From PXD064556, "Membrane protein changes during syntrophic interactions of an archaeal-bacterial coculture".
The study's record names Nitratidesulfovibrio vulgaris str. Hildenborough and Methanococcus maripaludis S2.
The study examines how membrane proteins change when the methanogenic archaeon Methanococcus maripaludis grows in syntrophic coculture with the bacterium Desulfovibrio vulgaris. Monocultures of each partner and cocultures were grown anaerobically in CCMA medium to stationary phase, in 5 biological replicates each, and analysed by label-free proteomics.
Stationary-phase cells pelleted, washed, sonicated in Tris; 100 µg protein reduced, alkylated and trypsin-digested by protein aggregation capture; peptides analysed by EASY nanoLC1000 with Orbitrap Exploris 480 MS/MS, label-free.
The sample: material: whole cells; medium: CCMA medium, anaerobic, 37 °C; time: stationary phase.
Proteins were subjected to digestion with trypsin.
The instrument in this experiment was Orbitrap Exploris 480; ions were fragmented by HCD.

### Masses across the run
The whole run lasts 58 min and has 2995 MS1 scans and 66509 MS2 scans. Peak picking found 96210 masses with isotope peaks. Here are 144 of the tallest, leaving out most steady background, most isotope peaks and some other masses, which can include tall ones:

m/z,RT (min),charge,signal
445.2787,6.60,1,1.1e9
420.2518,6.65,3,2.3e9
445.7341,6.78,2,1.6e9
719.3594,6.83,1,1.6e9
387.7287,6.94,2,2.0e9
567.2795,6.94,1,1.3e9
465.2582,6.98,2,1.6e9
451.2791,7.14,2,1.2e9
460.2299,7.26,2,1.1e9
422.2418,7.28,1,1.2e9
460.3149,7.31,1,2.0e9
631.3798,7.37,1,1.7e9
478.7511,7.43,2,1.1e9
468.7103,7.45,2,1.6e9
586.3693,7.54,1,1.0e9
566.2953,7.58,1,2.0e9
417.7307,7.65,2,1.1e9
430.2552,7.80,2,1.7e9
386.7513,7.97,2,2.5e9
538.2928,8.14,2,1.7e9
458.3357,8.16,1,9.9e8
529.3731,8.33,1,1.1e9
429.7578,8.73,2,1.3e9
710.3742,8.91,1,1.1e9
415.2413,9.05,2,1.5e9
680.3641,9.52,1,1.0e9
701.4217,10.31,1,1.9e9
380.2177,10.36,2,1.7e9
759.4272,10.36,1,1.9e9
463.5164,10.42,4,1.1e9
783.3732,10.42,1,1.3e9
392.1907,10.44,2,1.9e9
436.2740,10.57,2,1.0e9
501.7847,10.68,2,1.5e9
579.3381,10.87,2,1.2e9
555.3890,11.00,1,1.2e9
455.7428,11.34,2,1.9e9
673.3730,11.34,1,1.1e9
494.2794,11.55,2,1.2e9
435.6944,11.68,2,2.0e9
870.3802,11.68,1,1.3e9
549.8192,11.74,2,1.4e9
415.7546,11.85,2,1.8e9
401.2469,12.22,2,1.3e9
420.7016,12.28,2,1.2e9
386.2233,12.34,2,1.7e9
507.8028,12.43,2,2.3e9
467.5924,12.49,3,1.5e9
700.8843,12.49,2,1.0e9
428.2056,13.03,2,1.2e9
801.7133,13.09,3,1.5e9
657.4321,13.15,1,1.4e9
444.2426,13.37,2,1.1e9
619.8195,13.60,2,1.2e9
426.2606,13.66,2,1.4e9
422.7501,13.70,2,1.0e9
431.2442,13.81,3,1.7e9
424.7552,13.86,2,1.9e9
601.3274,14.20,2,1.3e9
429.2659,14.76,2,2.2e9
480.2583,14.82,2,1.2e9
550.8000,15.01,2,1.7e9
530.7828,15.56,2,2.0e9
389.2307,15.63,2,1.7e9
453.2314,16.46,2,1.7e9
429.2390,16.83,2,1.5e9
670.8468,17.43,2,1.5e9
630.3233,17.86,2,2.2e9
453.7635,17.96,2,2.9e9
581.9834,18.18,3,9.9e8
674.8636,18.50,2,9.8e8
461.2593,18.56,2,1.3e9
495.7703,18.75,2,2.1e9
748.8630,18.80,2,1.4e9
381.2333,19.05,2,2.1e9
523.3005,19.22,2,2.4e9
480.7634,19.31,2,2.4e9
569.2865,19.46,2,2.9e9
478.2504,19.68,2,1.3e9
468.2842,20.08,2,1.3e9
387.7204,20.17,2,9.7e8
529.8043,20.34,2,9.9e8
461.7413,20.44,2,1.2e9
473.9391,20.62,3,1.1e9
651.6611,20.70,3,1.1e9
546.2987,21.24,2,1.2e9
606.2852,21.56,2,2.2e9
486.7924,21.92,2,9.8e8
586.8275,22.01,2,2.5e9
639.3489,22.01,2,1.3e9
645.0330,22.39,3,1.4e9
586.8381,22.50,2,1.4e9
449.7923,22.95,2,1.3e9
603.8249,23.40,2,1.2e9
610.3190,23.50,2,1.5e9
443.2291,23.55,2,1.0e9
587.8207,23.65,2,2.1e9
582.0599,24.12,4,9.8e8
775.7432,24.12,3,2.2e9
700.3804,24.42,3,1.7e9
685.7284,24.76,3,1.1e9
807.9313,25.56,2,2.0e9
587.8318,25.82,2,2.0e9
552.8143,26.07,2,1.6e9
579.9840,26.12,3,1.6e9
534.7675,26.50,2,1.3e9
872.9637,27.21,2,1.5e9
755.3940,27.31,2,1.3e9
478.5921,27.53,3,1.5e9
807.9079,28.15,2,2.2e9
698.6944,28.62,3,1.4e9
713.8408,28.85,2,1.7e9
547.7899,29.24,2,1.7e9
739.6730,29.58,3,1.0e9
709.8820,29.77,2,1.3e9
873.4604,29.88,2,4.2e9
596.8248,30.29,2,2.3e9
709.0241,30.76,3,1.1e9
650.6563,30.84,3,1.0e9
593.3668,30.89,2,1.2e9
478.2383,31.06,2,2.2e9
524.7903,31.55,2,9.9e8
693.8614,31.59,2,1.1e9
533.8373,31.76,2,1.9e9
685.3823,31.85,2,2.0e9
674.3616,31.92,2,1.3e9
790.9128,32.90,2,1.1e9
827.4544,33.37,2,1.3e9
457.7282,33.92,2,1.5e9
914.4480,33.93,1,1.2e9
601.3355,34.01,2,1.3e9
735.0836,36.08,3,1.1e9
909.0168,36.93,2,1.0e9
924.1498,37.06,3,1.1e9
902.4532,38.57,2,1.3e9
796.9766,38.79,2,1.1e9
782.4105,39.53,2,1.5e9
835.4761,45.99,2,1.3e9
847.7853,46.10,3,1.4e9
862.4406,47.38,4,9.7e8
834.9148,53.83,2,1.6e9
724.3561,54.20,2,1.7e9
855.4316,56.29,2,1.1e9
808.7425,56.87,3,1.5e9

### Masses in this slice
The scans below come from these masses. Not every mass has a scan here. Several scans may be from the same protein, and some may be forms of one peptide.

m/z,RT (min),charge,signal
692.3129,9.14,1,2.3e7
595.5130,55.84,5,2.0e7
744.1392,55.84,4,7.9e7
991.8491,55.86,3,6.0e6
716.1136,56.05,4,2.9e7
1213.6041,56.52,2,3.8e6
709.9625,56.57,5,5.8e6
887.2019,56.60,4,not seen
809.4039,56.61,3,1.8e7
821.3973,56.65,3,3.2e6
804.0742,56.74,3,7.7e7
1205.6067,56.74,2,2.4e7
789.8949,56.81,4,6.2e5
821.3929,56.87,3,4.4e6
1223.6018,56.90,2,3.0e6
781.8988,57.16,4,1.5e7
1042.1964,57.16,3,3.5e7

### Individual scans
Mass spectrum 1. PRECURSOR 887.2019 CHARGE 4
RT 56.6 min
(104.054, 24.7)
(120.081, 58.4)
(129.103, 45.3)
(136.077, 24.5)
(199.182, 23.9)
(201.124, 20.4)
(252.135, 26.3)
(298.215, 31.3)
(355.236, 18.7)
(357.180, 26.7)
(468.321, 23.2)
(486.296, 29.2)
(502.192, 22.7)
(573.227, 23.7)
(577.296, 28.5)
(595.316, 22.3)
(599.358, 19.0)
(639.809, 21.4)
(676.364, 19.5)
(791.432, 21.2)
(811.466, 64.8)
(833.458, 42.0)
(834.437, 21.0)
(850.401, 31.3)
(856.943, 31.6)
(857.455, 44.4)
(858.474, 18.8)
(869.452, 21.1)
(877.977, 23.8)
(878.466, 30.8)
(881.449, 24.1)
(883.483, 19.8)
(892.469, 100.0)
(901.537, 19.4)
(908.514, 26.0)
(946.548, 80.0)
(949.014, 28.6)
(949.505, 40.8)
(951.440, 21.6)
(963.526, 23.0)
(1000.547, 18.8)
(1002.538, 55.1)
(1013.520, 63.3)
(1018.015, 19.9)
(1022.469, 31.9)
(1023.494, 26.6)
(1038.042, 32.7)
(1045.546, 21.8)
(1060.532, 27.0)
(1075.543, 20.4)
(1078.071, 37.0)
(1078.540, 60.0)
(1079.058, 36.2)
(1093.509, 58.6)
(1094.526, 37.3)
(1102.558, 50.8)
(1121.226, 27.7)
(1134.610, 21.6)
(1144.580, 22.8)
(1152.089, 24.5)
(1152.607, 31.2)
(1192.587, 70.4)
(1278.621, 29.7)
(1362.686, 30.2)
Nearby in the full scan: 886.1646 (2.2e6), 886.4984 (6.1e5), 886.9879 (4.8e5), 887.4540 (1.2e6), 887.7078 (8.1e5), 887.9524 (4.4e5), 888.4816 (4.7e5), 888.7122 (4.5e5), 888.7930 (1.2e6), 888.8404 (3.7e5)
Top hit: VSEDAAKMFVEALEEIAMDIAKEAADLSKHAGR [highly likely, 90%]
Annotation:
(104.054, 24.7) [imm(M)]
(120.081, 58.4) [imm(F)]
(129.103, 45.3) [unassigned]
(136.077, 24.5) [unassigned]
(199.182, 23.9) [unassigned]
(201.124, 20.4) [unassigned]
(252.135, 26.3) [unassigned]
(298.215, 31.3) [unassigned]
(355.236, 18.7) [unassigned]
(357.180, 26.7) [unassigned]
(468.321, 23.2) [unassigned]
(486.296, 29.2) [unassigned]
(502.192, 22.7) [unassigned]
(573.227, 23.7) [unassigned]
(577.296, 28.5) [unassigned]
(595.316, 22.3) [y17(3+)]
(599.358, 19.0) [unassigned]
(639.809, 21.4) [b12(2+)]
(676.364, 19.5) [unassigned]
(791.432, 21.2) [y15(2+)]
(811.466, 64.8) [unassigned]
(833.458, 42.0) [unassigned]
(834.437, 21.0) [unassigned]
(850.401, 31.3) [unassigned]
(856.943, 31.6) [y16(2+)]
(857.455, 44.4) [unassigned]
(858.474, 18.8) [unassigned]
(869.452, 21.1) [unassigned]
(877.977, 23.8) [unassigned]
(878.466, 30.8) [unassigned]
(881.449, 24.1) [unassigned]
(883.483, 19.8) [y8]
(892.469, 100.0) [y17(2+)]
(901.537, 19.4) [unassigned]
(908.514, 26.0) [unassigned]
(946.548, 80.0) [unassigned]
(949.014, 28.6) [y18(2+)]
(949.505, 40.8) [unassigned]
(951.440, 21.6) [unassigned]
(963.526, 23.0) [unassigned]
(1000.547, 18.8) [unassigned]
(1002.538, 55.1) [unassigned]
(1013.520, 63.3) [y19(2+)]
(1018.015, 19.9) [unassigned]
(1022.469, 31.9) [unassigned]
(1023.494, 26.6) [unassigned]
(1038.042, 32.7) [unassigned]
(1045.546, 21.8) [unassigned]
(1060.532, 27.0) [b10-H2O]
(1075.543, 20.4) [unassigned]
(1078.071, 37.0) [y20(2+)]
(1078.540, 60.0) [b10]
(1079.058, 36.2) [unassigned]
(1093.509, 58.6) [unassigned]
(1094.526, 37.3) [unassigned]
(1102.558, 50.8) [unassigned]
(1121.226, 27.7) [unassigned]
(1134.610, 21.6) [y21(2+)]
(1144.580, 22.8) [unassigned]
(1152.089, 24.5) [unassigned]
(1152.607, 31.2) [unassigned]
(1192.587, 70.4) [unassigned]
(1278.621, 29.7) [b12]
(1362.686, 30.2) [unassigned]

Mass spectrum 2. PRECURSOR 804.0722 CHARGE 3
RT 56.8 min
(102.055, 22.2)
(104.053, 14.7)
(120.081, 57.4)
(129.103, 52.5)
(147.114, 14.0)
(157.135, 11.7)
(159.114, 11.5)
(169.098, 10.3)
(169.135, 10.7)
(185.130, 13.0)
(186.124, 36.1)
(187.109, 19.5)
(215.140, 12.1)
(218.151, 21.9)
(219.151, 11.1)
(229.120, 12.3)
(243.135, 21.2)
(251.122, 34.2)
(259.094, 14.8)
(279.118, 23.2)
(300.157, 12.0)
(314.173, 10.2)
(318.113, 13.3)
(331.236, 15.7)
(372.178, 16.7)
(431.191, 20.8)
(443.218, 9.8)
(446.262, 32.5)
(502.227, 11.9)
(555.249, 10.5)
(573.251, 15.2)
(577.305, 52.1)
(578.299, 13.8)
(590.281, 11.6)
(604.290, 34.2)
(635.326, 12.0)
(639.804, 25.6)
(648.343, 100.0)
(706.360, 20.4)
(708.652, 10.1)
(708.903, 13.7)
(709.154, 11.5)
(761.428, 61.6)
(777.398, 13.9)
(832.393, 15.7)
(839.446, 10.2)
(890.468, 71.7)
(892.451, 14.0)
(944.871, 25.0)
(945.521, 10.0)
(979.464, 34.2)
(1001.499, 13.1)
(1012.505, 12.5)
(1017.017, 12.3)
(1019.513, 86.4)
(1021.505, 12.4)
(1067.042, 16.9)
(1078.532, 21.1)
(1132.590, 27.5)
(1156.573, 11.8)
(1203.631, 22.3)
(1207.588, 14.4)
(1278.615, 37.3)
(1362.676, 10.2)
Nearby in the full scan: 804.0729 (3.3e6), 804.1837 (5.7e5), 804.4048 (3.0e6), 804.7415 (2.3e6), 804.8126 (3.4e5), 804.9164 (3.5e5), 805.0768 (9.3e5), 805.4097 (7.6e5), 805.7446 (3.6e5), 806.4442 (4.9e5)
Against scan 1, this peptide measures about 1135.58 Da lighter. The peaks in common include that scan's b10, b12 and b12(2+).
Top hit: VSEDAAKMFVEALEEIAMDIAK [almost certain, 99%]
Annotation:
(102.055, 22.2) [imm(E)]
(104.053, 14.7) [imm(M)]
(120.081, 57.4) [imm(F)]
(129.103, 52.5) [y1-H2O]
(147.114, 14.0) [y1]
(157.135, 11.7) [int(AL-CO)]
(159.114, 11.5) [a2]
(169.098, 10.3) [b2-H2O]
(169.135, 10.7) [unassigned]
(185.130, 13.0) [int(AL)]
(186.124, 36.1) [unassigned]
(187.109, 19.5) [b2]
(215.140, 12.1) [int(LE-CO)]
(218.151, 21.9) [y2]
(219.151, 11.1) [unassigned]
(229.120, 12.3) [int(VE)]
(243.135, 21.2) [int(LE)]
(251.122, 34.2) [int(MF-CO)]
(259.094, 14.8) [int(EE)]
(279.118, 23.2) [int(MF)]
(300.157, 12.0) [int(VEA)]
(314.173, 10.2) [int(EAL)]
(318.113, 13.3) [int(AMD)]
(331.236, 15.7) [y3]
(372.178, 16.7) [int(LEE)]
(431.191, 20.8) [unassigned]
(443.218, 9.8) [int(EALE)]
(446.262, 32.5) [y4]
(502.227, 11.9) [unassigned]
(555.249, 10.5) [b6-H2O]
(573.251, 15.2) [b6]
(577.305, 52.1) [y5]
(578.299, 13.8) [unassigned]
(590.281, 11.6) [unassigned]
(604.290, 34.2) [b11(2+)]
(635.326, 12.0) [unassigned]
(639.804, 25.6) [b12(2+)]
(648.343, 100.0) [y6]
(706.360, 20.4) [unassigned]
(708.652, 10.1) [unassigned]
(708.903, 13.7) [unassigned]
(709.154, 11.5) [unassigned]
(761.428, 61.6) [y7]
(777.398, 13.9) [unassigned]
(832.393, 15.7) [b8]
(839.446, 10.2) [unassigned]
(890.468, 71.7) [y8]
(892.451, 14.0) [unassigned]
(944.871, 25.0) [unassigned]
(945.521, 10.0) [unassigned]
(979.464, 34.2) [b9]
(1001.499, 13.1) [y9-H2O]
(1012.505, 12.5) [unassigned]
(1017.017, 12.3) [unassigned]
(1019.513, 86.4) [y9]
(1021.505, 12.4) [unassigned]
(1067.042, 16.9) [unassigned]
(1078.532, 21.1) [b10]
(1132.590, 27.5) [y10]
(1156.573, 11.8) [unassigned]
(1203.631, 22.3) [y11]
(1207.588, 14.4) [b11]
(1278.615, 37.3) [b12]
(1362.676, 10.2) [unassigned]

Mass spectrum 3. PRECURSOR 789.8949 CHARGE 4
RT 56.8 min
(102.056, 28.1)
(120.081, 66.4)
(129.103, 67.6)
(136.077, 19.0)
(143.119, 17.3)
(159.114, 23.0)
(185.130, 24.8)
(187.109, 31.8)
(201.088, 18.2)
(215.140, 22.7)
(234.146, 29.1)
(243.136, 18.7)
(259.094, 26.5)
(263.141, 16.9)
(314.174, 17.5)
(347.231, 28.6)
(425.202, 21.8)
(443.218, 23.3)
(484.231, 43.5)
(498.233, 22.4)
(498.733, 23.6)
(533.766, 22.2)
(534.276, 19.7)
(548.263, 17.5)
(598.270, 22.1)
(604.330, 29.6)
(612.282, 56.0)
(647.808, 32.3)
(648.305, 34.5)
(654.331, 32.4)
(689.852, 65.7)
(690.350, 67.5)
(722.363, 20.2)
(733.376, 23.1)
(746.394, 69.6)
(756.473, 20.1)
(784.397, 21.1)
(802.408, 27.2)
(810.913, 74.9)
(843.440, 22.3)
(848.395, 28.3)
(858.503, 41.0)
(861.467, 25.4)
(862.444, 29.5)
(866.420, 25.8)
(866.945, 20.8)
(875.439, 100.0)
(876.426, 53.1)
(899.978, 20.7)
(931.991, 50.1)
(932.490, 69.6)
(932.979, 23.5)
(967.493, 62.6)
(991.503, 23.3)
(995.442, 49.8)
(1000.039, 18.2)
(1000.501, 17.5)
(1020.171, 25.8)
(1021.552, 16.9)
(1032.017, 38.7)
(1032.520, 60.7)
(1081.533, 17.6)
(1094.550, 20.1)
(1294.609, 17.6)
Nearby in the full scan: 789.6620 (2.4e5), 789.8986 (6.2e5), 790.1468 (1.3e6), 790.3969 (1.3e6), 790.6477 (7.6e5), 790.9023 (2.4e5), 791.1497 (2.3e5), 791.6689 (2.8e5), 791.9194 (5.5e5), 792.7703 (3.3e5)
Top hit: VSEDAAKM[Oxidation]FVEALEEIAM[Oxidation]DIAKEAADLSK [almost certain, 99%]
Annotation:
(102.056, 28.1) [imm(E)]
(120.081, 66.4) [imm(F)]
(129.103, 67.6) [y1-H2O]
(136.077, 19.0) [unassigned]
(143.119, 17.3) [unassigned]
(159.114, 23.0) [a2]
(185.130, 24.8) [int(AL)]
(187.109, 31.8) [b2]
(201.088, 18.2) [int(EA)]
(215.140, 22.7) [int(LE-CO)]
(234.146, 29.1) [y2]
(243.136, 18.7) [int(LE)]
(259.094, 26.5) [int(EE)]
(263.141, 16.9) [unassigned]
(314.174, 17.5) [int(EAL)]
(347.231, 28.6) [y3]
(425.202, 21.8) [unassigned]
(443.218, 23.3) [int(EALE)]
(484.231, 43.5) [unassigned]
(498.233, 22.4) [b9(2+)]
(498.733, 23.6) [b9(2+)+i]
(533.766, 22.2) [unassigned]
(534.276, 19.7) [unassigned]
(548.263, 17.5) [unassigned]
(598.270, 22.1) [unassigned]
(604.330, 29.6) [y6]
(612.282, 56.0) [b11(2+)]
(647.808, 32.3) [b12(2+)]
(648.305, 34.5) [b12(2+)+i]
(654.331, 32.4) [y12(2+)]
(689.852, 65.7) [y13(2+)]
(690.350, 67.5) [y13(2+)+i]
(722.363, 20.2) [unassigned]
(733.376, 23.1) [y7]
(746.394, 69.6) [y14(2+)]
(756.473, 20.1) [unassigned]
(784.397, 21.1) [unassigned]
(802.408, 27.2) [y15-NH3(2+)]
(810.913, 74.9) [y15(2+)]
(843.440, 22.3) [y16-CH4SO(2+)]
(848.395, 28.3) [b8]
(858.503, 41.0) [unassigned]
(861.467, 25.4) [y8]
(862.444, 29.5) [unassigned]
(866.420, 25.8) [y16-H2O(2+)]
(866.945, 20.8) [unassigned]
(875.439, 100.0) [y16(2+)]
(876.426, 53.1) [unassigned]
(899.978, 20.7) [y17-CH4SO(2+)]
(931.991, 50.1) [y17(2+)]
(932.490, 69.6) [y9]
(932.979, 23.5) [unassigned]
(967.493, 62.6) [y18(2+)]
(991.503, 23.3) [unassigned]
(995.442, 49.8) [b9]
(1000.039, 18.2) [unassigned]
(1000.501, 17.5) [unassigned]
(1020.171, 25.8) [unassigned]
(1021.552, 16.9) [unassigned]
(1032.017, 38.7) [y19(2+)]
(1032.520, 60.7) [y19(2+)+i]
(1081.533, 17.6) [y20(2+)]
(1094.550, 20.1) [unassigned]
(1294.609, 17.6) [b12]

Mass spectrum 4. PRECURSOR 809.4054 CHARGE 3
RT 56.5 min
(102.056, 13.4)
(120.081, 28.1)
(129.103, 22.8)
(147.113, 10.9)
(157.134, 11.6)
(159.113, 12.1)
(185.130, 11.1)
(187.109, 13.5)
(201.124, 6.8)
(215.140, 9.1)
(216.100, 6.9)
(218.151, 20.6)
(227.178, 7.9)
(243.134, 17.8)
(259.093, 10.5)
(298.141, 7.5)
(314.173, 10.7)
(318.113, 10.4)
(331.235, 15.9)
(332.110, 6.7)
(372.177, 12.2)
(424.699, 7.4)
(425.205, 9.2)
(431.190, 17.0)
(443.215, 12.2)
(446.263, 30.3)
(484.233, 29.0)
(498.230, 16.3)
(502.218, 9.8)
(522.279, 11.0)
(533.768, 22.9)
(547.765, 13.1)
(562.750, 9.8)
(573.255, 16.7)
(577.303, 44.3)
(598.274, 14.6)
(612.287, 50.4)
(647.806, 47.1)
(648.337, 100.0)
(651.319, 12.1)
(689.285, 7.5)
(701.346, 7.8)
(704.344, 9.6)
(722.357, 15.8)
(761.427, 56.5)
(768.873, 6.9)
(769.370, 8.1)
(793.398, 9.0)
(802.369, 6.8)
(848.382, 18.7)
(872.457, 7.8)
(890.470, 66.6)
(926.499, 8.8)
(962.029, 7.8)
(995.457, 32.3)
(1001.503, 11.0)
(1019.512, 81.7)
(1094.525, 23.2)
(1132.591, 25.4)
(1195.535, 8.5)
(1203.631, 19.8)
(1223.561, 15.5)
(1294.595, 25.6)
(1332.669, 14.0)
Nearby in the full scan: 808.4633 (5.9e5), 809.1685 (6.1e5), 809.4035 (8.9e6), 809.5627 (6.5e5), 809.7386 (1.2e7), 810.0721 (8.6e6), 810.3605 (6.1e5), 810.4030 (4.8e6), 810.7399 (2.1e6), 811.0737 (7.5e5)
Against scan 2, the neutral mass is about 16.00 Da heavier. Recurring here: scan 2's y4, y5, y6, y7, y8, y9, y10 and y11. Moved by the same mass, divided by the ion's charge: that scan's b8 to 848.382, b9 to 995.457, b10 to 1094.525, b11 to 1223.561, b11(2+) to 612.287.
Top hit: VSEDAAKM[Oxidation]FVEALEEIAMDIAK [almost certain, 99%]
Annotation:
(102.056, 13.4) [imm(E)]
(120.081, 28.1) [imm(F)]
(129.103, 22.8) [y1-H2O]
(147.113, 10.9) [y1]
(157.134, 11.6) [int(AL-CO)]
(159.113, 12.1) [a2]
(185.130, 11.1) [int(AL)]
(187.109, 13.5) [b2]
(201.124, 6.8) [y2-NH3]
(215.140, 9.1) [int(LE-CO)]
(216.100, 6.9) [unassigned]
(218.151, 20.6) [y2]
(227.178, 7.9) [unassigned]
(243.134, 17.8) [int(LE)]
(259.093, 10.5) [int(EE)]
(298.141, 7.5) [b3-H2O]
(314.173, 10.7) [int(EAL)]
(318.113, 10.4) [int(AMD)]
(331.235, 15.9) [y3]
(332.110, 6.7) [int(SED)]
(372.177, 12.2) [int(LEE)]
(424.699, 7.4) [b8(2+)]
(425.205, 9.2) [unassigned]
(431.190, 17.0) [unassigned]
(443.215, 12.2) [int(EALE)]
(446.263, 30.3) [y4]
(484.233, 29.0) [unassigned]
(498.230, 16.3) [b9(2+)]
(502.218, 9.8) [b5]
(522.279, 11.0) [int(KM[Oxidation]FV)]
(533.768, 22.9) [unassigned]
(547.765, 13.1) [b10(2+)]
(562.750, 9.8) [unassigned]
(573.255, 16.7) [b6]
(577.303, 44.3) [y5]
(598.274, 14.6) [unassigned]
(612.287, 50.4) [b11(2+)]
(647.806, 47.1) [b12(2+)]
(648.337, 100.0) [y6]
(651.319, 12.1) [unassigned]
(689.285, 7.5) [unassigned]
(701.346, 7.8) [b7]
(704.344, 9.6) [b13(2+)]
(722.357, 15.8) [unassigned]
(761.427, 56.5) [y7]
(768.873, 6.9) [b14(2+)]
(769.370, 8.1) [b14(2+)+i]
(793.398, 9.0) [unassigned]
(802.369, 6.8) [unassigned]
(848.382, 18.7) [b8]
(872.457, 7.8) [y8-H2O]
(890.470, 66.6) [y8]
(926.499, 8.8) [unassigned]
(962.029, 7.8) [unassigned]
(995.457, 32.3) [b9]
(1001.503, 11.0) [y9-H2O]
(1019.512, 81.7) [y9]
(1094.525, 23.2) [b10]
(1132.591, 25.4) [y10]
(1195.535, 8.5) [unassigned]
(1203.631, 19.8) [y11]
(1223.561, 15.5) [b11]
(1294.595, 25.6) [b12]
(1332.669, 14.0) [y12]

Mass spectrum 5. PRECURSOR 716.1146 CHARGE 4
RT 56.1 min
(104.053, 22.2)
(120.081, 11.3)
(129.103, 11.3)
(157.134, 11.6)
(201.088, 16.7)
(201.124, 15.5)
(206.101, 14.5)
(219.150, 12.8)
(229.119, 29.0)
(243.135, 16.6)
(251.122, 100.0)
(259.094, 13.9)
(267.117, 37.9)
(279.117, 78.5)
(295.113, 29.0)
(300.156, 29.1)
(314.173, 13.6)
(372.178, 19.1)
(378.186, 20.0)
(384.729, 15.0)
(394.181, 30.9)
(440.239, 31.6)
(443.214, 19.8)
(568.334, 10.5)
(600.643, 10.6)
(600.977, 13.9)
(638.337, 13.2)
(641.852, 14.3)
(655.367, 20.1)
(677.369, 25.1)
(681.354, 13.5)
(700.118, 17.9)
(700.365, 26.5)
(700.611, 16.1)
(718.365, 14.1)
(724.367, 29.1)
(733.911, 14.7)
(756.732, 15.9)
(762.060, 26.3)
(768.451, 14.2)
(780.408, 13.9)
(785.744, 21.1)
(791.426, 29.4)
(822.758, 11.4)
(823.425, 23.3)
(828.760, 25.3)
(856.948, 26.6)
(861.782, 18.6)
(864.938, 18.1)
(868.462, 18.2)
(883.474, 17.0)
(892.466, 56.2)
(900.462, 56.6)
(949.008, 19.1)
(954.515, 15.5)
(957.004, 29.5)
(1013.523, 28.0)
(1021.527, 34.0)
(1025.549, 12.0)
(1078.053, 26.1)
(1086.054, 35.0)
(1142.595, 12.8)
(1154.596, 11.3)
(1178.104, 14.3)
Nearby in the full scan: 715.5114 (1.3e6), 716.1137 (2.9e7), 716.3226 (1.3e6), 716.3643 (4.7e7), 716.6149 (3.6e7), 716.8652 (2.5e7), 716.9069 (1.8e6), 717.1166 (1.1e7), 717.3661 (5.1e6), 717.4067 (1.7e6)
Top hit: MFVEALEEIAM[Oxidation]DIAKEAADLSKHAGR [highly likely, 90%]; or M[Oxidation]FVEALEEIAMDIAKEAADLSKHAGR [less likely, 5%]
Same sequence; the site is what is uncertain.
Annotation, taking the likeliest candidate:
(104.053, 22.2) [imm(M)]
(120.081, 11.3) [imm(F)]
(129.103, 11.3) [unassigned]
(157.134, 11.6) [unassigned]
(201.088, 16.7) [int(EA)]
(201.124, 15.5) [int(LS)]
(206.101, 14.5) [unassigned]
(219.150, 12.8) [unassigned]
(229.119, 29.0) [int(VE)]
(243.135, 16.6) [int(LE)]
(251.122, 100.0) [a2]
(259.094, 13.9) [int(EE)]
(267.117, 37.9) [unassigned]
(279.117, 78.5) [b2]
(295.113, 29.0) [unassigned]
(300.156, 29.1) [int(VEA)]
(314.173, 13.6) [int(EAL)]
(372.178, 19.1) [int(LEE)]
(378.186, 20.0) [b3]
(384.729, 15.0) [y7(2+)]
(394.181, 30.9) [unassigned]
(440.239, 31.6) [y4]
(443.214, 19.8) [int(EALE)]
(568.334, 10.5) [y5]
(600.643, 10.6) [y17(3+)]
(600.977, 13.9) [y17(3+)+i]
(638.337, 13.2) [y18(3+)]
(641.852, 14.3) [y12(2+)]
(655.367, 20.1) [y6]
(677.369, 25.1) [y13(2+)]
(681.354, 13.5) [y19(3+)]
(700.118, 17.9) [prec-CH4SO(4+)]
(700.365, 26.5) [prec-CH4SO(4+)+i]
(700.611, 16.1) [prec-CH4SO(4+)+2i]
(718.365, 14.1) [unassigned]
(724.367, 29.1) [y20(3+)]
(733.911, 14.7) [y14(2+)]
(756.732, 15.9) [unassigned]
(762.060, 26.3) [y21(3+)]
(768.451, 14.2) [y7]
(780.408, 13.9) [unassigned]
(785.744, 21.1) [y22(3+)]
(791.426, 29.4) [y15(2+)]
(822.758, 11.4) [unassigned]
(823.425, 23.3) [unassigned]
(828.760, 25.3) [y23(3+)]
(856.948, 26.6) [unassigned]
(861.782, 18.6) [y24(3+)]
(864.938, 18.1) [y16(2+)]
(868.462, 18.2) [y17-CH4SO(2+)]
(883.474, 17.0) [y8]
(892.466, 56.2) [unassigned]
(900.462, 56.6) [y17(2+)]
(949.008, 19.1) [unassigned]
(954.515, 15.5) [y9]
(957.004, 29.5) [y18(2+)]
(1013.523, 28.0) [unassigned]
(1021.527, 34.0) [y19(2+)]
(1025.549, 12.0) [y10]
(1078.053, 26.1) [unassigned]
(1086.054, 35.0) [y20(2+)]
(1142.595, 12.8) [y21(2+)]
(1154.596, 11.3) [y11]
(1178.104, 14.3) [y22(2+)]

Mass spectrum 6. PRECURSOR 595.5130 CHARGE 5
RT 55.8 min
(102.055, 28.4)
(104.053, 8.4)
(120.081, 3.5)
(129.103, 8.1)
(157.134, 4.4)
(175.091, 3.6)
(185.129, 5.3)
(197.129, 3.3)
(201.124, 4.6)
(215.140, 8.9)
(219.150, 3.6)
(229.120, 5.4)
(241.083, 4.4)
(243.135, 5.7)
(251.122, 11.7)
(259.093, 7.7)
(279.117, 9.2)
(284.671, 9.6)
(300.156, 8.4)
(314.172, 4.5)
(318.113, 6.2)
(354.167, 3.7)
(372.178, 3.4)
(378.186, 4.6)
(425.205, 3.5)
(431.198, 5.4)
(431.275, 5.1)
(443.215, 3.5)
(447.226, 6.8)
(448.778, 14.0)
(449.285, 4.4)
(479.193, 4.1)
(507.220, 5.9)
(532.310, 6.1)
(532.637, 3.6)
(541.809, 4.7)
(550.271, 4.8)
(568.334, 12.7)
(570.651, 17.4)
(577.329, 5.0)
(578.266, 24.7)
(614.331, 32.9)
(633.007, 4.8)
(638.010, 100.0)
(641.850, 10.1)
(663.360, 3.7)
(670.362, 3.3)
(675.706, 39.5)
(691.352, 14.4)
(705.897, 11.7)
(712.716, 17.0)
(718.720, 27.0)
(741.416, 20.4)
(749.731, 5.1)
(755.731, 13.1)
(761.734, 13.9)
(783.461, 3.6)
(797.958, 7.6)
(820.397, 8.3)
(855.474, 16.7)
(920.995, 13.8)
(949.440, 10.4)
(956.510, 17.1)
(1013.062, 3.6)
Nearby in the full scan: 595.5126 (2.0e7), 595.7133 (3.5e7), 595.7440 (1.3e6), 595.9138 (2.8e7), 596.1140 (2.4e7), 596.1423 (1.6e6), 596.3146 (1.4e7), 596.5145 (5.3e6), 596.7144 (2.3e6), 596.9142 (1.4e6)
Compared with scan 5, the neutral mass is about 112.10 Da heavier. Shared peaks include scan 5's b2 and b3. Moved by the same mass, divided by the ion's charge: scan 5's y16(2+) to 920.995 (y17(2+) here), y17(2+) to 956.510 (y18(2+) here), y17(3+) to 638.010 (y18(3+) here), y18(2+) to 1013.062 (y19(2+) here), y18(3+) to 675.706 (y19(3+) here).
Top hit: MFVEALEEIAMDIAKEAADLSKHAGRK [almost certain, 99%]
Annotation:
(102.055, 28.4) [imm(E)]
(104.053, 8.4) [imm(M)]
(120.081, 3.5) [imm(F)]
(129.103, 8.1) [y1-H2O]
(157.134, 4.4) [int(AL-CO)]
(175.091, 3.6) [unassigned]
(185.129, 5.3) [int(AL)]
(197.129, 3.3) [unassigned]
(201.124, 4.6) [int(LS)]
(215.140, 8.9) [int(LE-CO)]
(219.150, 3.6) [unassigned]
(229.120, 5.4) [int(VE)]
(241.083, 4.4) [int(EE-H2O)]
(243.135, 5.7) [int(LE)]
(251.122, 11.7) [a2]
(259.093, 7.7) [int(EE)]
(279.117, 9.2) [b2]
(284.671, 9.6) [y5(2+)]
(300.156, 8.4) [int(VEA)]
(314.172, 4.5) [int(EAL)]
(318.113, 6.2) [int(AMD)]
(354.167, 3.7) [int(LEE-H2O)]
(372.178, 3.4) [int(LEE)]
(378.186, 4.6) [b3]
(425.205, 3.5) [unassigned]
(431.198, 5.4) [int(IAMD)]
(431.275, 5.1) [y4]
(443.215, 3.5) [int(EALE)]
(447.226, 6.8) [int(FVEA)]
(448.778, 14.0) [y8(2+)]
(449.285, 4.4) [unassigned]
(479.193, 4.1) [unassigned]
(507.220, 5.9) [unassigned]
(532.310, 6.1) [y15(3+)]
(532.637, 3.6) [unassigned]
(541.809, 4.7) [y10(2+)]
(550.271, 4.8) [a5]
(568.334, 12.7) [y5]
(570.651, 17.4) [y16(3+)]
(577.329, 5.0) [y11(2+)]
(578.266, 24.7) [b5]
(614.331, 32.9) [y17(3+)]
(633.007, 4.8) [unassigned]
(638.010, 100.0) [y18(3+)]
(641.850, 10.1) [y12(2+)]
(663.360, 3.7) [a6]
(670.362, 3.3) [unassigned]
(675.706, 39.5) [y19(3+)]
(691.352, 14.4) [b6]
(705.897, 11.7) [y13(2+)]
(712.716, 17.0) [unassigned]
(718.720, 27.0) [y20(3+)]
(741.416, 20.4) [y14(2+)]
(749.731, 5.1) [unassigned]
(755.731, 13.1) [unassigned]
(761.734, 13.9) [y21(3+)]
(783.461, 3.6) [y7]
(797.958, 7.6) [y15(2+)]
(820.397, 8.3) [b7]
(855.474, 16.7) [y16(2+)]
(920.995, 13.8) [y17(2+)]
(949.440, 10.4) [b8]
(956.510, 17.1) [y18(2+)]
(1013.062, 3.6) [y19(2+)]

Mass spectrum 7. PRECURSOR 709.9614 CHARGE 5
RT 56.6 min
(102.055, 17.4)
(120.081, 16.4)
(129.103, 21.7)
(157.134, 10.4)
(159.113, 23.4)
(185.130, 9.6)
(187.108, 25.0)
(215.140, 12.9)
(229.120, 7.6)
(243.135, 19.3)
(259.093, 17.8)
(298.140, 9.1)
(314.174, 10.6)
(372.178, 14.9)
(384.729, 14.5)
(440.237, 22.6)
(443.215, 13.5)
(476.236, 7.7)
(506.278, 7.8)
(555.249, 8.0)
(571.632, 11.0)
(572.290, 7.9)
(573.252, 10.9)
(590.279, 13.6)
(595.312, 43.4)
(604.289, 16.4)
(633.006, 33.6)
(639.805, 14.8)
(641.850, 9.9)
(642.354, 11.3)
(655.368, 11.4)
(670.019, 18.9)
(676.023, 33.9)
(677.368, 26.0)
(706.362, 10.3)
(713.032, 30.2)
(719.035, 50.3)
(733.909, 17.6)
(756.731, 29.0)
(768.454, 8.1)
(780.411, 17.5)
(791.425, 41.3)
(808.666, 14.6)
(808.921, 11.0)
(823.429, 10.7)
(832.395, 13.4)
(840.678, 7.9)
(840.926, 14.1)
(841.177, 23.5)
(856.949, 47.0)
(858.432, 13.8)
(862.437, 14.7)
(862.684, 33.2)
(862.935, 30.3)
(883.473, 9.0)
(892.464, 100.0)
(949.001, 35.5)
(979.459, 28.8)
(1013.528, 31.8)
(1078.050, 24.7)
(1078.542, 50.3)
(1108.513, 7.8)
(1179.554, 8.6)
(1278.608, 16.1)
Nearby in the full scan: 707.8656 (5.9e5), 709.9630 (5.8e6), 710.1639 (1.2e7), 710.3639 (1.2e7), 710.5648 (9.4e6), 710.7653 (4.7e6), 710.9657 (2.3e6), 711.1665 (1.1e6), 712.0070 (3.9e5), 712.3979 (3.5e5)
The same neutral mass as scan 1, at another charge and at about the same time. Recurring here: that scan's y8, y15(2+), y16(2+), y17(2+), y17(3+), y18(2+), y19(2+) and y20(2+).
Top hit: VSEDAAKMFVEALEEIAMDIAKEAADLSKHAGR [almost certain, 99%]
Annotation:
(102.055, 17.4) [imm(E)]
(120.081, 16.4) [imm(F)]
(129.103, 21.7) [unassigned]
(157.134, 10.4) [int(AL-CO)]
(159.113, 23.4) [a2]
(185.130, 9.6) [int(AL)]
(187.108, 25.0) [b2]
(215.140, 12.9) [int(LE-CO)]
(229.120, 7.6) [int(VE)]
(243.135, 19.3) [int(LE)]
(259.093, 17.8) [int(EE)]
(298.140, 9.1) [b3-H2O]
(314.174, 10.6) [int(EAL)]
(372.178, 14.9) [int(LEE)]
(384.729, 14.5) [y7(2+)]
(440.237, 22.6) [y4]
(443.215, 13.5) [int(EALE)]
(476.236, 7.7) [unassigned]
(506.278, 7.8) [int(KMFV)]
(555.249, 8.0) [b6-H2O]
(571.632, 11.0) [y16(3+)]
(572.290, 7.9) [unassigned]
(573.252, 10.9) [b6]
(590.279, 13.6) [unassigned]
(595.312, 43.4) [y17(3+)]
(604.289, 16.4) [b11(2+)]
(633.006, 33.6) [y18(3+)]
(639.805, 14.8) [b12(2+)]
(641.850, 9.9) [y12(2+)]
(642.354, 11.3) [y12(2+)+i]
(655.368, 11.4) [y6]
(670.019, 18.9) [unassigned]
(676.023, 33.9) [y19(3+)]
(677.368, 26.0) [y13(2+)]
(706.362, 10.3) [prec-H2O(5+)]
(713.032, 30.2) [unassigned]
(719.035, 50.3) [y20(3+)]
(733.909, 17.6) [y14(2+)]
(756.731, 29.0) [y21(3+)]
(768.454, 8.1) [y7]
(780.411, 17.5) [y22(3+)]
(791.425, 41.3) [y15(2+)]
(808.666, 14.6) [unassigned]
(808.921, 11.0) [unassigned]
(823.429, 10.7) [y23(3+)]
(832.395, 13.4) [b8]
(840.678, 7.9) [unassigned]
(840.926, 14.1) [unassigned]
(841.177, 23.5) [unassigned]
(856.949, 47.0) [y16(2+)]
(858.432, 13.8) [unassigned]
(862.437, 14.7) [unassigned]
(862.684, 33.2) [unassigned]
(862.935, 30.3) [unassigned]
(883.473, 9.0) [y8]
(892.464, 100.0) [y17(2+)]
(949.001, 35.5) [y18(2+)]
(979.459, 28.8) [b9]
(1013.528, 31.8) [y19(2+)]
(1078.050, 24.7) [y20(2+)]
(1078.542, 50.3) [y20(2+)+i]
(1108.513, 7.8) [unassigned]
(1179.554, 8.6) [unassigned]
(1278.608, 16.1) [b12]

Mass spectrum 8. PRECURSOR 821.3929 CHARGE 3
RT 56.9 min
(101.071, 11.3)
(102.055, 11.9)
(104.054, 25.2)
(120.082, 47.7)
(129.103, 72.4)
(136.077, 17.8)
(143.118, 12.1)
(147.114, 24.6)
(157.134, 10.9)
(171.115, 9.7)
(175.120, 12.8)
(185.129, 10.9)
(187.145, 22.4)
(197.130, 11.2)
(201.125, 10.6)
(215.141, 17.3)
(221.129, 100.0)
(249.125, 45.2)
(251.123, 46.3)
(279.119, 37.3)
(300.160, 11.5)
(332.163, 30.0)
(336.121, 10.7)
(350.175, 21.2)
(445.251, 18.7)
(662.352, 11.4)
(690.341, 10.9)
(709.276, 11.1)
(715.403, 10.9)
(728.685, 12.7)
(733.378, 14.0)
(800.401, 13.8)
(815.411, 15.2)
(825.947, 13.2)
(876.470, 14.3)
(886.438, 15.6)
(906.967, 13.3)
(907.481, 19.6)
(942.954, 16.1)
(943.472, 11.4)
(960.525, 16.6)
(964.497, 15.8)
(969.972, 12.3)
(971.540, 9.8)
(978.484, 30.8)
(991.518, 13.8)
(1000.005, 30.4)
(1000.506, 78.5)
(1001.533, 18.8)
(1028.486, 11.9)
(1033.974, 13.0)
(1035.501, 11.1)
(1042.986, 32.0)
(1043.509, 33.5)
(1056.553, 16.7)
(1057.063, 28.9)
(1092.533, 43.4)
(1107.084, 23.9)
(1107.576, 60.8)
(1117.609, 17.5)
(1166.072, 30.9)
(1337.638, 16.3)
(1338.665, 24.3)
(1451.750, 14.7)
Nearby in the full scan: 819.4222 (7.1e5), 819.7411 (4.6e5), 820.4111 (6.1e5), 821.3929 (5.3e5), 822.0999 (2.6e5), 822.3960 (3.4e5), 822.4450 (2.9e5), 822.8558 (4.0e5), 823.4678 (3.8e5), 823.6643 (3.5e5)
Top hit: MFVEALEEIAMDIAKEAADLSK + a calcium ion in place of two protons (+37.947 Da) (site open) [about even, 40%]
Annotation:
(101.071, 11.3) [unassigned]
(102.055, 11.9) [imm(E)]
(104.054, 25.2) [imm(M)]
(120.082, 47.7) [imm(F)]
(129.103, 72.4) [y1-H2O]
(136.077, 17.8) [unassigned]
(143.118, 12.1) [unassigned]
(147.114, 24.6) [y1]
(157.134, 10.9) [unassigned]
(171.115, 9.7) [unassigned]
(175.120, 12.8) [unassigned]
(185.129, 10.9) [unassigned]
(187.145, 22.4) [unassigned]
(197.130, 11.2) [unassigned]
(201.125, 10.6) [unassigned]
(215.141, 17.3) [unassigned]
(221.129, 100.0) [unassigned]
(249.125, 45.2) [unassigned]
(251.123, 46.3) [a2]
(279.119, 37.3) [b2]
(300.160, 11.5) [int(VEA)]
(332.163, 30.0) [unassigned]
(336.121, 10.7) [unassigned]
(350.175, 21.2) [unassigned]
(445.251, 18.7) [unassigned]
(662.352, 11.4) [unassigned]
(690.341, 10.9) [unassigned]
(709.276, 11.1) [unassigned]
(715.403, 10.9) [unassigned]
(728.685, 12.7) [unassigned]
(733.378, 14.0) [y7]
(800.401, 13.8) [unassigned]
(815.411, 15.2) [unassigned]
(825.947, 13.2) [unassigned]
(876.470, 14.3) [unassigned]
(886.438, 15.6) [unassigned]
(906.967, 13.3) [unassigned]
(907.481, 19.6) [unassigned]
(942.954, 16.1) [y17(2+)]
(943.472, 11.4) [unassigned]
(960.525, 16.6) [unassigned]
(964.497, 15.8) [unassigned]
(969.972, 12.3) [y18-NH3(2+)]
(971.540, 9.8) [unassigned]
(978.484, 30.8) [y18(2+)]
(991.518, 13.8) [unassigned]
(1000.005, 30.4) [unassigned]
(1000.506, 78.5) [unassigned]
(1001.533, 18.8) [unassigned]
(1028.486, 11.9) [unassigned]
(1033.974, 13.0) [unassigned]
(1035.501, 11.1) [unassigned]
(1042.986, 32.0) [y19(2+)]
(1043.509, 33.5) [unassigned]
(1056.553, 16.7) [unassigned]
(1057.063, 28.9) [unassigned]
(1092.533, 43.4) [y20(2+)]
(1107.084, 23.9) [unassigned]
(1107.576, 60.8) [unassigned]
(1117.609, 17.5) [unassigned]
(1166.072, 30.9) [y21(2+)]
(1337.638, 16.3) [unassigned]
(1338.665, 24.3) [unassigned]
(1451.750, 14.7) [unassigned]

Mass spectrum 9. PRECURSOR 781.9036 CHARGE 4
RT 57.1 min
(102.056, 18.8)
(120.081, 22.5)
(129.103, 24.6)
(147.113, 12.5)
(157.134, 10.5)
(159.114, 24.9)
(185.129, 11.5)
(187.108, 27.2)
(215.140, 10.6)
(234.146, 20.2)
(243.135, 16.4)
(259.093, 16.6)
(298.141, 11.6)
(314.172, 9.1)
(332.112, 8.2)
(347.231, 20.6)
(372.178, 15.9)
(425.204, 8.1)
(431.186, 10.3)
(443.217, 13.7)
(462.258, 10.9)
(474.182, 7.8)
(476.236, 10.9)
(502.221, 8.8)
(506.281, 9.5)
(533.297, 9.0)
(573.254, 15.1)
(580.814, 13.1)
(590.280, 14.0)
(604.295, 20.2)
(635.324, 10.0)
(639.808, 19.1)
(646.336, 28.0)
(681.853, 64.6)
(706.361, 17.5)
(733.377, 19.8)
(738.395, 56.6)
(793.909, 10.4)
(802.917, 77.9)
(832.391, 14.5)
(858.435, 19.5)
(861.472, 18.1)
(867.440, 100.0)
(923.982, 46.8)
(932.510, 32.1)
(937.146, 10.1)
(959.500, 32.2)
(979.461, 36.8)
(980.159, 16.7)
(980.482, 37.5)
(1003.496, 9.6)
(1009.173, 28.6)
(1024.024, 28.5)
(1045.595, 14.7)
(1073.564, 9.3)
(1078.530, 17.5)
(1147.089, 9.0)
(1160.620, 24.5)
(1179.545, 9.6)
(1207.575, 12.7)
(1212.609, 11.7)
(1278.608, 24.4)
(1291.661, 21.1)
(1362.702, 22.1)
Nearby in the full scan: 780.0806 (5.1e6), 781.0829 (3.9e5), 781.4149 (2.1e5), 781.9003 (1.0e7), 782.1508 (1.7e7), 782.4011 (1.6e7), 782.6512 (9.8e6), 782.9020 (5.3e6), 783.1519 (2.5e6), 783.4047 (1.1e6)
Against scan 3, the neutral mass is about 31.97 Da lighter. The peaks in common include that scan's b2, y2, y3, y7, y8 and y9.
Top hit: VSEDAAKMFVEALEEIAMDIAKEAADLSK [highly likely, 90%]
Annotation:
(102.056, 18.8) [imm(E)]
(120.081, 22.5) [imm(F)]
(129.103, 24.6) [y1-H2O]
(147.113, 12.5) [y1]
(157.134, 10.5) [int(AL-CO)]
(159.114, 24.9) [a2]
(185.129, 11.5) [int(AL)]
(187.108, 27.2) [b2]
(215.140, 10.6) [int(LE-CO)]
(234.146, 20.2) [y2]
(243.135, 16.4) [int(LE)]
(259.093, 16.6) [int(EE)]
(298.141, 11.6) [b3-H2O]
(314.172, 9.1) [int(EAL)]
(332.112, 8.2) [int(SED)]
(347.231, 20.6) [y3]
(372.178, 15.9) [int(LEE)]
(425.204, 8.1) [unassigned]
(431.186, 10.3) [unassigned]
(443.217, 13.7) [int(EALE)]
(462.258, 10.9) [y4]
(474.182, 7.8) [unassigned]
(476.236, 10.9) [unassigned]
(502.221, 8.8) [b5]
(506.281, 9.5) [int(KMFV)]
(533.297, 9.0) [y5]
(573.254, 15.1) [b6]
(580.814, 13.1) [y11(2+)]
(590.280, 14.0) [unassigned]
(604.295, 20.2) [b11(2+)]
(635.324, 10.0) [unassigned]
(639.808, 19.1) [b12(2+)]
(646.336, 28.0) [y12(2+)]
(681.853, 64.6) [y13(2+)]
(706.361, 17.5) [unassigned]
(733.377, 19.8) [y7]
(738.395, 56.6) [y14(2+)]
(793.909, 10.4) [y15-H2O(2+)]
(802.917, 77.9) [y15(2+)]
(832.391, 14.5) [b8]
(858.435, 19.5) [y16-H2O(2+)]
(861.472, 18.1) [y8]
(867.440, 100.0) [y16(2+)]
(923.982, 46.8) [y17(2+)]
(932.510, 32.1) [y9]
(937.146, 10.1) [y26(3+)]
(959.500, 32.2) [y18(2+)]
(979.461, 36.8) [b9]
(980.159, 16.7) [y27(3+)]
(980.482, 37.5) [unassigned]
(1003.496, 9.6) [unassigned]
(1009.173, 28.6) [y28(3+)]
(1024.024, 28.5) [y19(2+)]
(1045.595, 14.7) [y10]
(1073.564, 9.3) [y20(2+)]
(1078.530, 17.5) [b10]
(1147.089, 9.0) [y21(2+)]
(1160.620, 24.5) [y11]
(1179.545, 9.6) [unassigned]
(1207.575, 12.7) [b11]
(1212.609, 11.7) [y22(2+)]
(1278.608, 24.4) [b12]
(1291.661, 21.1) [y12]
(1362.702, 22.1) [y13]

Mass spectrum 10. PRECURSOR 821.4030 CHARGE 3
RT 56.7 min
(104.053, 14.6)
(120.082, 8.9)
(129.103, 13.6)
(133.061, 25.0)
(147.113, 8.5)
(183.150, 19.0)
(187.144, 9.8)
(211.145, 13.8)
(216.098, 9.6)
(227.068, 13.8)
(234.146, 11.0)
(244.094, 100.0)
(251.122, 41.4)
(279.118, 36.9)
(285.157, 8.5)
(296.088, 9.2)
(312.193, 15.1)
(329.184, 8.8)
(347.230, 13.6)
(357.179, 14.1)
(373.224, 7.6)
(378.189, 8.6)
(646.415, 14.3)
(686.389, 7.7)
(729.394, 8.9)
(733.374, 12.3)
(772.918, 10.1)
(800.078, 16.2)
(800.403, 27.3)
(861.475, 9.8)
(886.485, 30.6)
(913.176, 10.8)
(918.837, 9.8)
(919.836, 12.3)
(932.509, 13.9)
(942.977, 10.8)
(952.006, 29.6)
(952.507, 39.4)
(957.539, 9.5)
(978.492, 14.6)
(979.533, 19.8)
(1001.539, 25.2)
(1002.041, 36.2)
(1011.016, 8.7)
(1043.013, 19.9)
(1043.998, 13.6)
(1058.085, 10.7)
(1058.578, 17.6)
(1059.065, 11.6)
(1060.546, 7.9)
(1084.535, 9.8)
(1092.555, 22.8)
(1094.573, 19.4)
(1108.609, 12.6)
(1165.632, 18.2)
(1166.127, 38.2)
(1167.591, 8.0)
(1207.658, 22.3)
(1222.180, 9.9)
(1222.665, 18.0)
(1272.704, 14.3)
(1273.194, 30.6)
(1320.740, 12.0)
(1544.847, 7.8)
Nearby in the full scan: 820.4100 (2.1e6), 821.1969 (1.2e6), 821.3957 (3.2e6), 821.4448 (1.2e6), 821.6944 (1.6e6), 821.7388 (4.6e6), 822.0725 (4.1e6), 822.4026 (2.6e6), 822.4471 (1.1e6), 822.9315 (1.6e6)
Top hit: MFVEALEEIAM[Oxidation]DIAKEAADLSK + a sodium ion in place of a proton (+21.982 Da) (site open) [about even, 40%]
Annotation:
(104.053, 14.6) [imm(M)]
(120.082, 8.9) [imm(F)]
(129.103, 13.6) [y1-H2O]
(133.061, 25.0) [unassigned]
(147.113, 8.5) [y1]
(183.150, 19.0) [unassigned]
(187.144, 9.8) [unassigned]
(211.145, 13.8) [unassigned]
(216.098, 9.6) [unassigned]
(227.068, 13.8) [unassigned]
(234.146, 11.0) [y2]
(244.094, 100.0) [unassigned]
(251.122, 41.4) [a2]
(279.118, 36.9) [b2]
(285.157, 8.5) [unassigned]
(296.088, 9.2) [unassigned]
(312.193, 15.1) [unassigned]
(329.184, 8.8) [int(AKE)]
(347.230, 13.6) [y3]
(357.179, 14.1) [unassigned]
(373.224, 7.6) [unassigned]
(378.189, 8.6) [b3]
(646.415, 14.3) [unassigned]
(686.389, 7.7) [unassigned]
(729.394, 8.9) [unassigned]
(733.374, 12.3) [y7]
(772.918, 10.1) [unassigned]
(800.078, 16.2) [unassigned]
(800.403, 27.3) [unassigned]
(861.475, 9.8) [y8]
(886.485, 30.6) [unassigned]
(913.176, 10.8) [unassigned]
(918.837, 9.8) [unassigned]
(919.836, 12.3) [unassigned]
(932.509, 13.9) [y9]
(942.977, 10.8) [y17(2+)]
(952.006, 29.6) [unassigned]
(952.507, 39.4) [unassigned]
(957.539, 9.5) [unassigned]
(978.492, 14.6) [y18(2+)]
(979.533, 19.8) [unassigned]
(1001.539, 25.2) [unassigned]
(1002.041, 36.2) [unassigned]
(1011.016, 8.7) [y19-CH4SO(2+)]
(1043.013, 19.9) [y19(2+)]
(1043.998, 13.6) [unassigned]
(1058.085, 10.7) [unassigned]
(1058.578, 17.6) [unassigned]
(1059.065, 11.6) [unassigned]
(1060.546, 7.9) [y20-CH4SO(2+)]
(1084.535, 9.8) [unassigned]
(1092.555, 22.8) [y20(2+)]
(1094.573, 19.4) [unassigned]
(1108.609, 12.6) [unassigned]
(1165.632, 18.2) [unassigned]
(1166.127, 38.2) [unassigned]
(1167.591, 8.0) [unassigned]
(1207.658, 22.3) [unassigned]
(1222.180, 9.9) [unassigned]
(1222.665, 18.0) [unassigned]
(1272.704, 14.3) [unassigned]
(1273.194, 30.6) [unassigned]
(1320.740, 12.0) [unassigned]
(1544.847, 7.8) [unassigned]

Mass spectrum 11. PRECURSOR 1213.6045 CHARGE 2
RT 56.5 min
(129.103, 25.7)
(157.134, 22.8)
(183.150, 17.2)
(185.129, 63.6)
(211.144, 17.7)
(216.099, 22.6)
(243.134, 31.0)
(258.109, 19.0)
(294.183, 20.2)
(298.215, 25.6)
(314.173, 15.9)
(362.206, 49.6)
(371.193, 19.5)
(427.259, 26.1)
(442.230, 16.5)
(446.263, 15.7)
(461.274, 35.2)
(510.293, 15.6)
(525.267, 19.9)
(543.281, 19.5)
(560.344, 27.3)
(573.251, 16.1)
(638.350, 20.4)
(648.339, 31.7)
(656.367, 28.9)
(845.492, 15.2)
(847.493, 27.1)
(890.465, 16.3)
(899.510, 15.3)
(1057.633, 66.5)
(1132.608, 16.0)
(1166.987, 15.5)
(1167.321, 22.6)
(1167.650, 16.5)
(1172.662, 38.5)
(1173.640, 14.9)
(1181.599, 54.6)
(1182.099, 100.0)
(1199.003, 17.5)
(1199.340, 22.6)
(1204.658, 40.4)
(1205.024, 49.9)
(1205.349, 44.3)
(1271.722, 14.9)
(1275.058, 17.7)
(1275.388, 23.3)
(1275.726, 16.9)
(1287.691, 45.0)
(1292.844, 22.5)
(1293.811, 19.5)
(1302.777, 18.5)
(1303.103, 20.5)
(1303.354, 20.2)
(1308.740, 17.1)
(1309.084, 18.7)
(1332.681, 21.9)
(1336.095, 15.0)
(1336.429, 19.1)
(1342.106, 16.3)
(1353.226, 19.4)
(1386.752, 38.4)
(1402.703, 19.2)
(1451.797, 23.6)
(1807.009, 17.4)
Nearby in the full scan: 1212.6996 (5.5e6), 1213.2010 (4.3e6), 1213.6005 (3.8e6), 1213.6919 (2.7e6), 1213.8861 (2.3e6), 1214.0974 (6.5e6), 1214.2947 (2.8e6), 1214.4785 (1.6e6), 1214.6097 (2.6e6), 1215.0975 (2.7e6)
The same neutral mass as scan 4, at another charge and at about the same time. Shared peaks include scan 4's b6, y4, y6, y8, y10 and y12.
Top hit: VSEDAAKM[Oxidation]FVEALEEIAMDIAK [highly likely, 90%]
Annotation:
(129.103, 25.7) [y1-H2O]
(157.134, 22.8) [unassigned]
(183.150, 17.2) [unassigned]
(185.129, 63.6) [unassigned]
(211.144, 17.7) [unassigned]
(216.099, 22.6) [unassigned]
(243.134, 31.0) [unassigned]
(258.109, 19.0) [unassigned]
(294.183, 20.2) [unassigned]
(298.215, 25.6) [unassigned]
(314.173, 15.9) [unassigned]
(362.206, 49.6) [unassigned]
(371.193, 19.5) [unassigned]
(427.259, 26.1) [unassigned]
(442.230, 16.5) [unassigned]
(446.263, 15.7) [y4]
(461.274, 35.2) [unassigned]
(510.293, 15.6) [unassigned]
(525.267, 19.9) [unassigned]
(543.281, 19.5) [unassigned]
(560.344, 27.3) [unassigned]
(573.251, 16.1) [b6]
(638.350, 20.4) [unassigned]
(648.339, 31.7) [y6]
(656.367, 28.9) [unassigned]
(845.492, 15.2) [unassigned]
(847.493, 27.1) [unassigned]
(890.465, 16.3) [y8]
(899.510, 15.3) [unassigned]
(1057.633, 66.5) [unassigned]
(1132.608, 16.0) [y10]
(1166.987, 15.5) [unassigned]
(1167.321, 22.6) [unassigned]
(1167.650, 16.5) [unassigned]
(1172.662, 38.5) [unassigned]
(1173.640, 14.9) [unassigned]
(1181.599, 54.6) [prec-CH4SO(2+)]
(1182.099, 100.0) [prec-CH4SO(2+)+i]
(1199.003, 17.5) [unassigned]
(1199.340, 22.6) [unassigned]
(1204.658, 40.4) [unassigned]
(1205.024, 49.9) [unassigned]
(1205.349, 44.3) [unassigned]
(1271.722, 14.9) [unassigned]
(1275.058, 17.7) [unassigned]
(1275.388, 23.3) [unassigned]
(1275.726, 16.9) [unassigned]
(1287.691, 45.0) [unassigned]
(1292.844, 22.5) [unassigned]
(1293.811, 19.5) [unassigned]
(1302.777, 18.5) [unassigned]
(1303.103, 20.5) [unassigned]
(1303.354, 20.2) [unassigned]
(1308.740, 17.1) [unassigned]
(1309.084, 18.7) [unassigned]
(1332.681, 21.9) [y12]
(1336.095, 15.0) [unassigned]
(1336.429, 19.1) [unassigned]
(1342.106, 16.3) [unassigned]
(1353.226, 19.4) [unassigned]
(1386.752, 38.4) [unassigned]
(1402.703, 19.2) [unassigned]
(1451.797, 23.6) [unassigned]
(1807.009, 17.4) [unassigned]

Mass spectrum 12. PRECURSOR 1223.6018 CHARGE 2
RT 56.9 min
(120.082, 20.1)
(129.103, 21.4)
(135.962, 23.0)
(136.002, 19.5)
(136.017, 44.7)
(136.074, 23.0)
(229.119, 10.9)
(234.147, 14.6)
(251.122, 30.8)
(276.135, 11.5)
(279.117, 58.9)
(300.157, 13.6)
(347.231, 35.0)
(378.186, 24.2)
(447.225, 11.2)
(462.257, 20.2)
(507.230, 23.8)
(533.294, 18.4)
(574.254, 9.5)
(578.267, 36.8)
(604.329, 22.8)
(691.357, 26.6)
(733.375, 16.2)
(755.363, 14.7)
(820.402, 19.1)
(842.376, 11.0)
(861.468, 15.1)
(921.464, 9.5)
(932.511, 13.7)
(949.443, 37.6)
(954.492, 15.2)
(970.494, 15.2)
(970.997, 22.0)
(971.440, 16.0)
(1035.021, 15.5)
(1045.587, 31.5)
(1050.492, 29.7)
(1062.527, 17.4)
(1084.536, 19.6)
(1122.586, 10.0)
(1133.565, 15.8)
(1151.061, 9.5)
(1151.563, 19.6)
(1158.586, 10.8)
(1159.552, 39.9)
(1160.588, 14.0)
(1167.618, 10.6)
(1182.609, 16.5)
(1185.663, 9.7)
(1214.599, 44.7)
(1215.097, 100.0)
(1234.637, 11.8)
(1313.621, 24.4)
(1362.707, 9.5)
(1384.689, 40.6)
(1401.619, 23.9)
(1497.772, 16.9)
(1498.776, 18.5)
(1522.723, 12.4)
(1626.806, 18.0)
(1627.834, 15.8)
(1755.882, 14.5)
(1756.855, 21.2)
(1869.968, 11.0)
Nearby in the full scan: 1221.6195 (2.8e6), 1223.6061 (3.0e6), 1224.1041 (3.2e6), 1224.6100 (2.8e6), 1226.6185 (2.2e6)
Relative to scan 6, the neutral mass is about 527.34 Da lighter. Recurring here: that scan's b2, b3, b5, b6, b7 and b8.
Top hit: MFVEALEEIAMDIAKEAADLSK with a sodium ion in place of a proton (+21.982 Da); the site is not settled [highly likely, 90%]
Annotation:
(120.082, 20.1) [imm(F)]
(129.103, 21.4) [y1-H2O]
(135.962, 23.0) [unassigned]
(136.002, 19.5) [unassigned]
(136.017, 44.7) [unassigned]
(136.074, 23.0) [unassigned]
(229.119, 10.9) [int(VE)]
(234.147, 14.6) [y2]
(251.122, 30.8) [a2]
(276.135, 11.5) [unassigned]
(279.117, 58.9) [b2]
(300.157, 13.6) [int(VEA)]
(347.231, 35.0) [y3]
(378.186, 24.2) [b3]
(447.225, 11.2) [int(FVEA)]
(462.257, 20.2) [y4]
(507.230, 23.8) [b4]
(533.294, 18.4) [y5]
(574.254, 9.5) [unassigned]
(578.267, 36.8) [b5]
(604.329, 22.8) [y6]
(691.357, 26.6) [b6]
(733.375, 16.2) [y7]
(755.363, 14.7) [unassigned]
(820.402, 19.1) [b7]
(842.376, 11.0) [unassigned]
(861.468, 15.1) [y8]
(921.464, 9.5) [unassigned]
(932.511, 13.7) [y9]
(949.443, 37.6) [b8]
(954.492, 15.2) [unassigned]
(970.494, 15.2) [y18(2+)]
(970.997, 22.0) [y18(2+)+i]
(971.440, 16.0) [unassigned]
(1035.021, 15.5) [y19(2+)]
(1045.587, 31.5) [y10]
(1050.492, 29.7) [b19(2+)]
(1062.527, 17.4) [b9]
(1084.536, 19.6) [y20(2+)]
(1122.586, 10.0) [unassigned]
(1133.565, 15.8) [b10]
(1151.061, 9.5) [unassigned]
(1151.563, 19.6) [unassigned]
(1158.586, 10.8) [unassigned]
(1159.552, 39.9) [unassigned]
(1160.588, 14.0) [unassigned]
(1167.618, 10.6) [unassigned]
(1182.609, 16.5) [y11]
(1185.663, 9.7) [unassigned]
(1214.599, 44.7) [prec-H2O(2+)]
(1215.097, 100.0) [prec-NH3(2+)]
(1234.637, 11.8) [unassigned]
(1313.621, 24.4) [y12]
(1362.707, 9.5) [unassigned]
(1384.689, 40.6) [y13]
(1401.619, 23.9) [b12]
(1497.772, 16.9) [y14]
(1498.776, 18.5) [y14+i]
(1522.723, 12.4) [unassigned]
(1626.806, 18.0) [y15]
(1627.834, 15.8) [unassigned]
(1755.882, 14.5) [y16]
(1756.855, 21.2) [unassigned]
(1869.968, 11.0) [unassigned]

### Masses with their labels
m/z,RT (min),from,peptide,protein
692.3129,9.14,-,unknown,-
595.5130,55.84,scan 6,MFVEALEEIAMDIAKEAADLSKHAGRK,HMmA
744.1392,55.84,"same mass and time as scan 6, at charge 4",MFVEALEEIAMDIAKEAADLSKHAGRK,HMmA
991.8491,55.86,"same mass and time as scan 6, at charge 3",MFVEALEEIAMDIAKEAADLSKHAGRK,HMmA
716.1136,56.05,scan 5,MFVEALEEIAM[Oxidation]DIAKEAADLSKHAGR (site uncertain),HMmA
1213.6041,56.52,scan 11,VSEDAAKM[Oxidation]FVEALEEIAMDIAK,HMmA
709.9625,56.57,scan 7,VSEDAAKMFVEALEEIAMDIAKEAADLSKHAGR,HMmA
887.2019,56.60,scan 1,VSEDAAKMFVEALEEIAMDIAKEAADLSKHAGR,HMmA
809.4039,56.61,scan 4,VSEDAAKM[Oxidation]FVEALEEIAMDIAK,HMmA
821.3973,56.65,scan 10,MFVEALEEIAM[Oxidation]DIAKEAADLSK with a sodium ion in place of a proton (+21.982 Da); the site is not settled (only a guess),"HMmA, if the peptide is right"
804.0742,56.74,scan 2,VSEDAAKMFVEALEEIAMDIAK,HMmA
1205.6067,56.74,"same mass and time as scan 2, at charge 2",VSEDAAKMFVEALEEIAMDIAK,HMmA
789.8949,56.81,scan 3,VSEDAAKM[Oxidation]FVEALEEIAM[Oxidation]DIAKEAADLSK,HMmA
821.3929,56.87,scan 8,MFVEALEEIAMDIAKEAADLSK with a calcium ion in place of two protons (+37.947 Da); the site is not settled (only a guess),"HMmA, if the peptide is right"
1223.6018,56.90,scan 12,MFVEALEEIAMDIAKEAADLSK + a sodium ion in place of a proton (+21.982 Da) (site open),HMmA
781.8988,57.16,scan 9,VSEDAAKMFVEALEEIAMDIAKEAADLSK,HMmA
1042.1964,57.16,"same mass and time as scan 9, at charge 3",VSEDAAKMFVEALEEIAMDIAKEAADLSK,HMmA

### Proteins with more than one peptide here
- Scans 1, 2, 3, 4, 5, 6, 7, 9, 11 and 12: 6 peptides of Archaeal histone A (HMmA, Q6M085, Methanococcus maripaludis). These scans cover residues 21-54 of its 67 residues. Scans 8 and 10 may belong here too.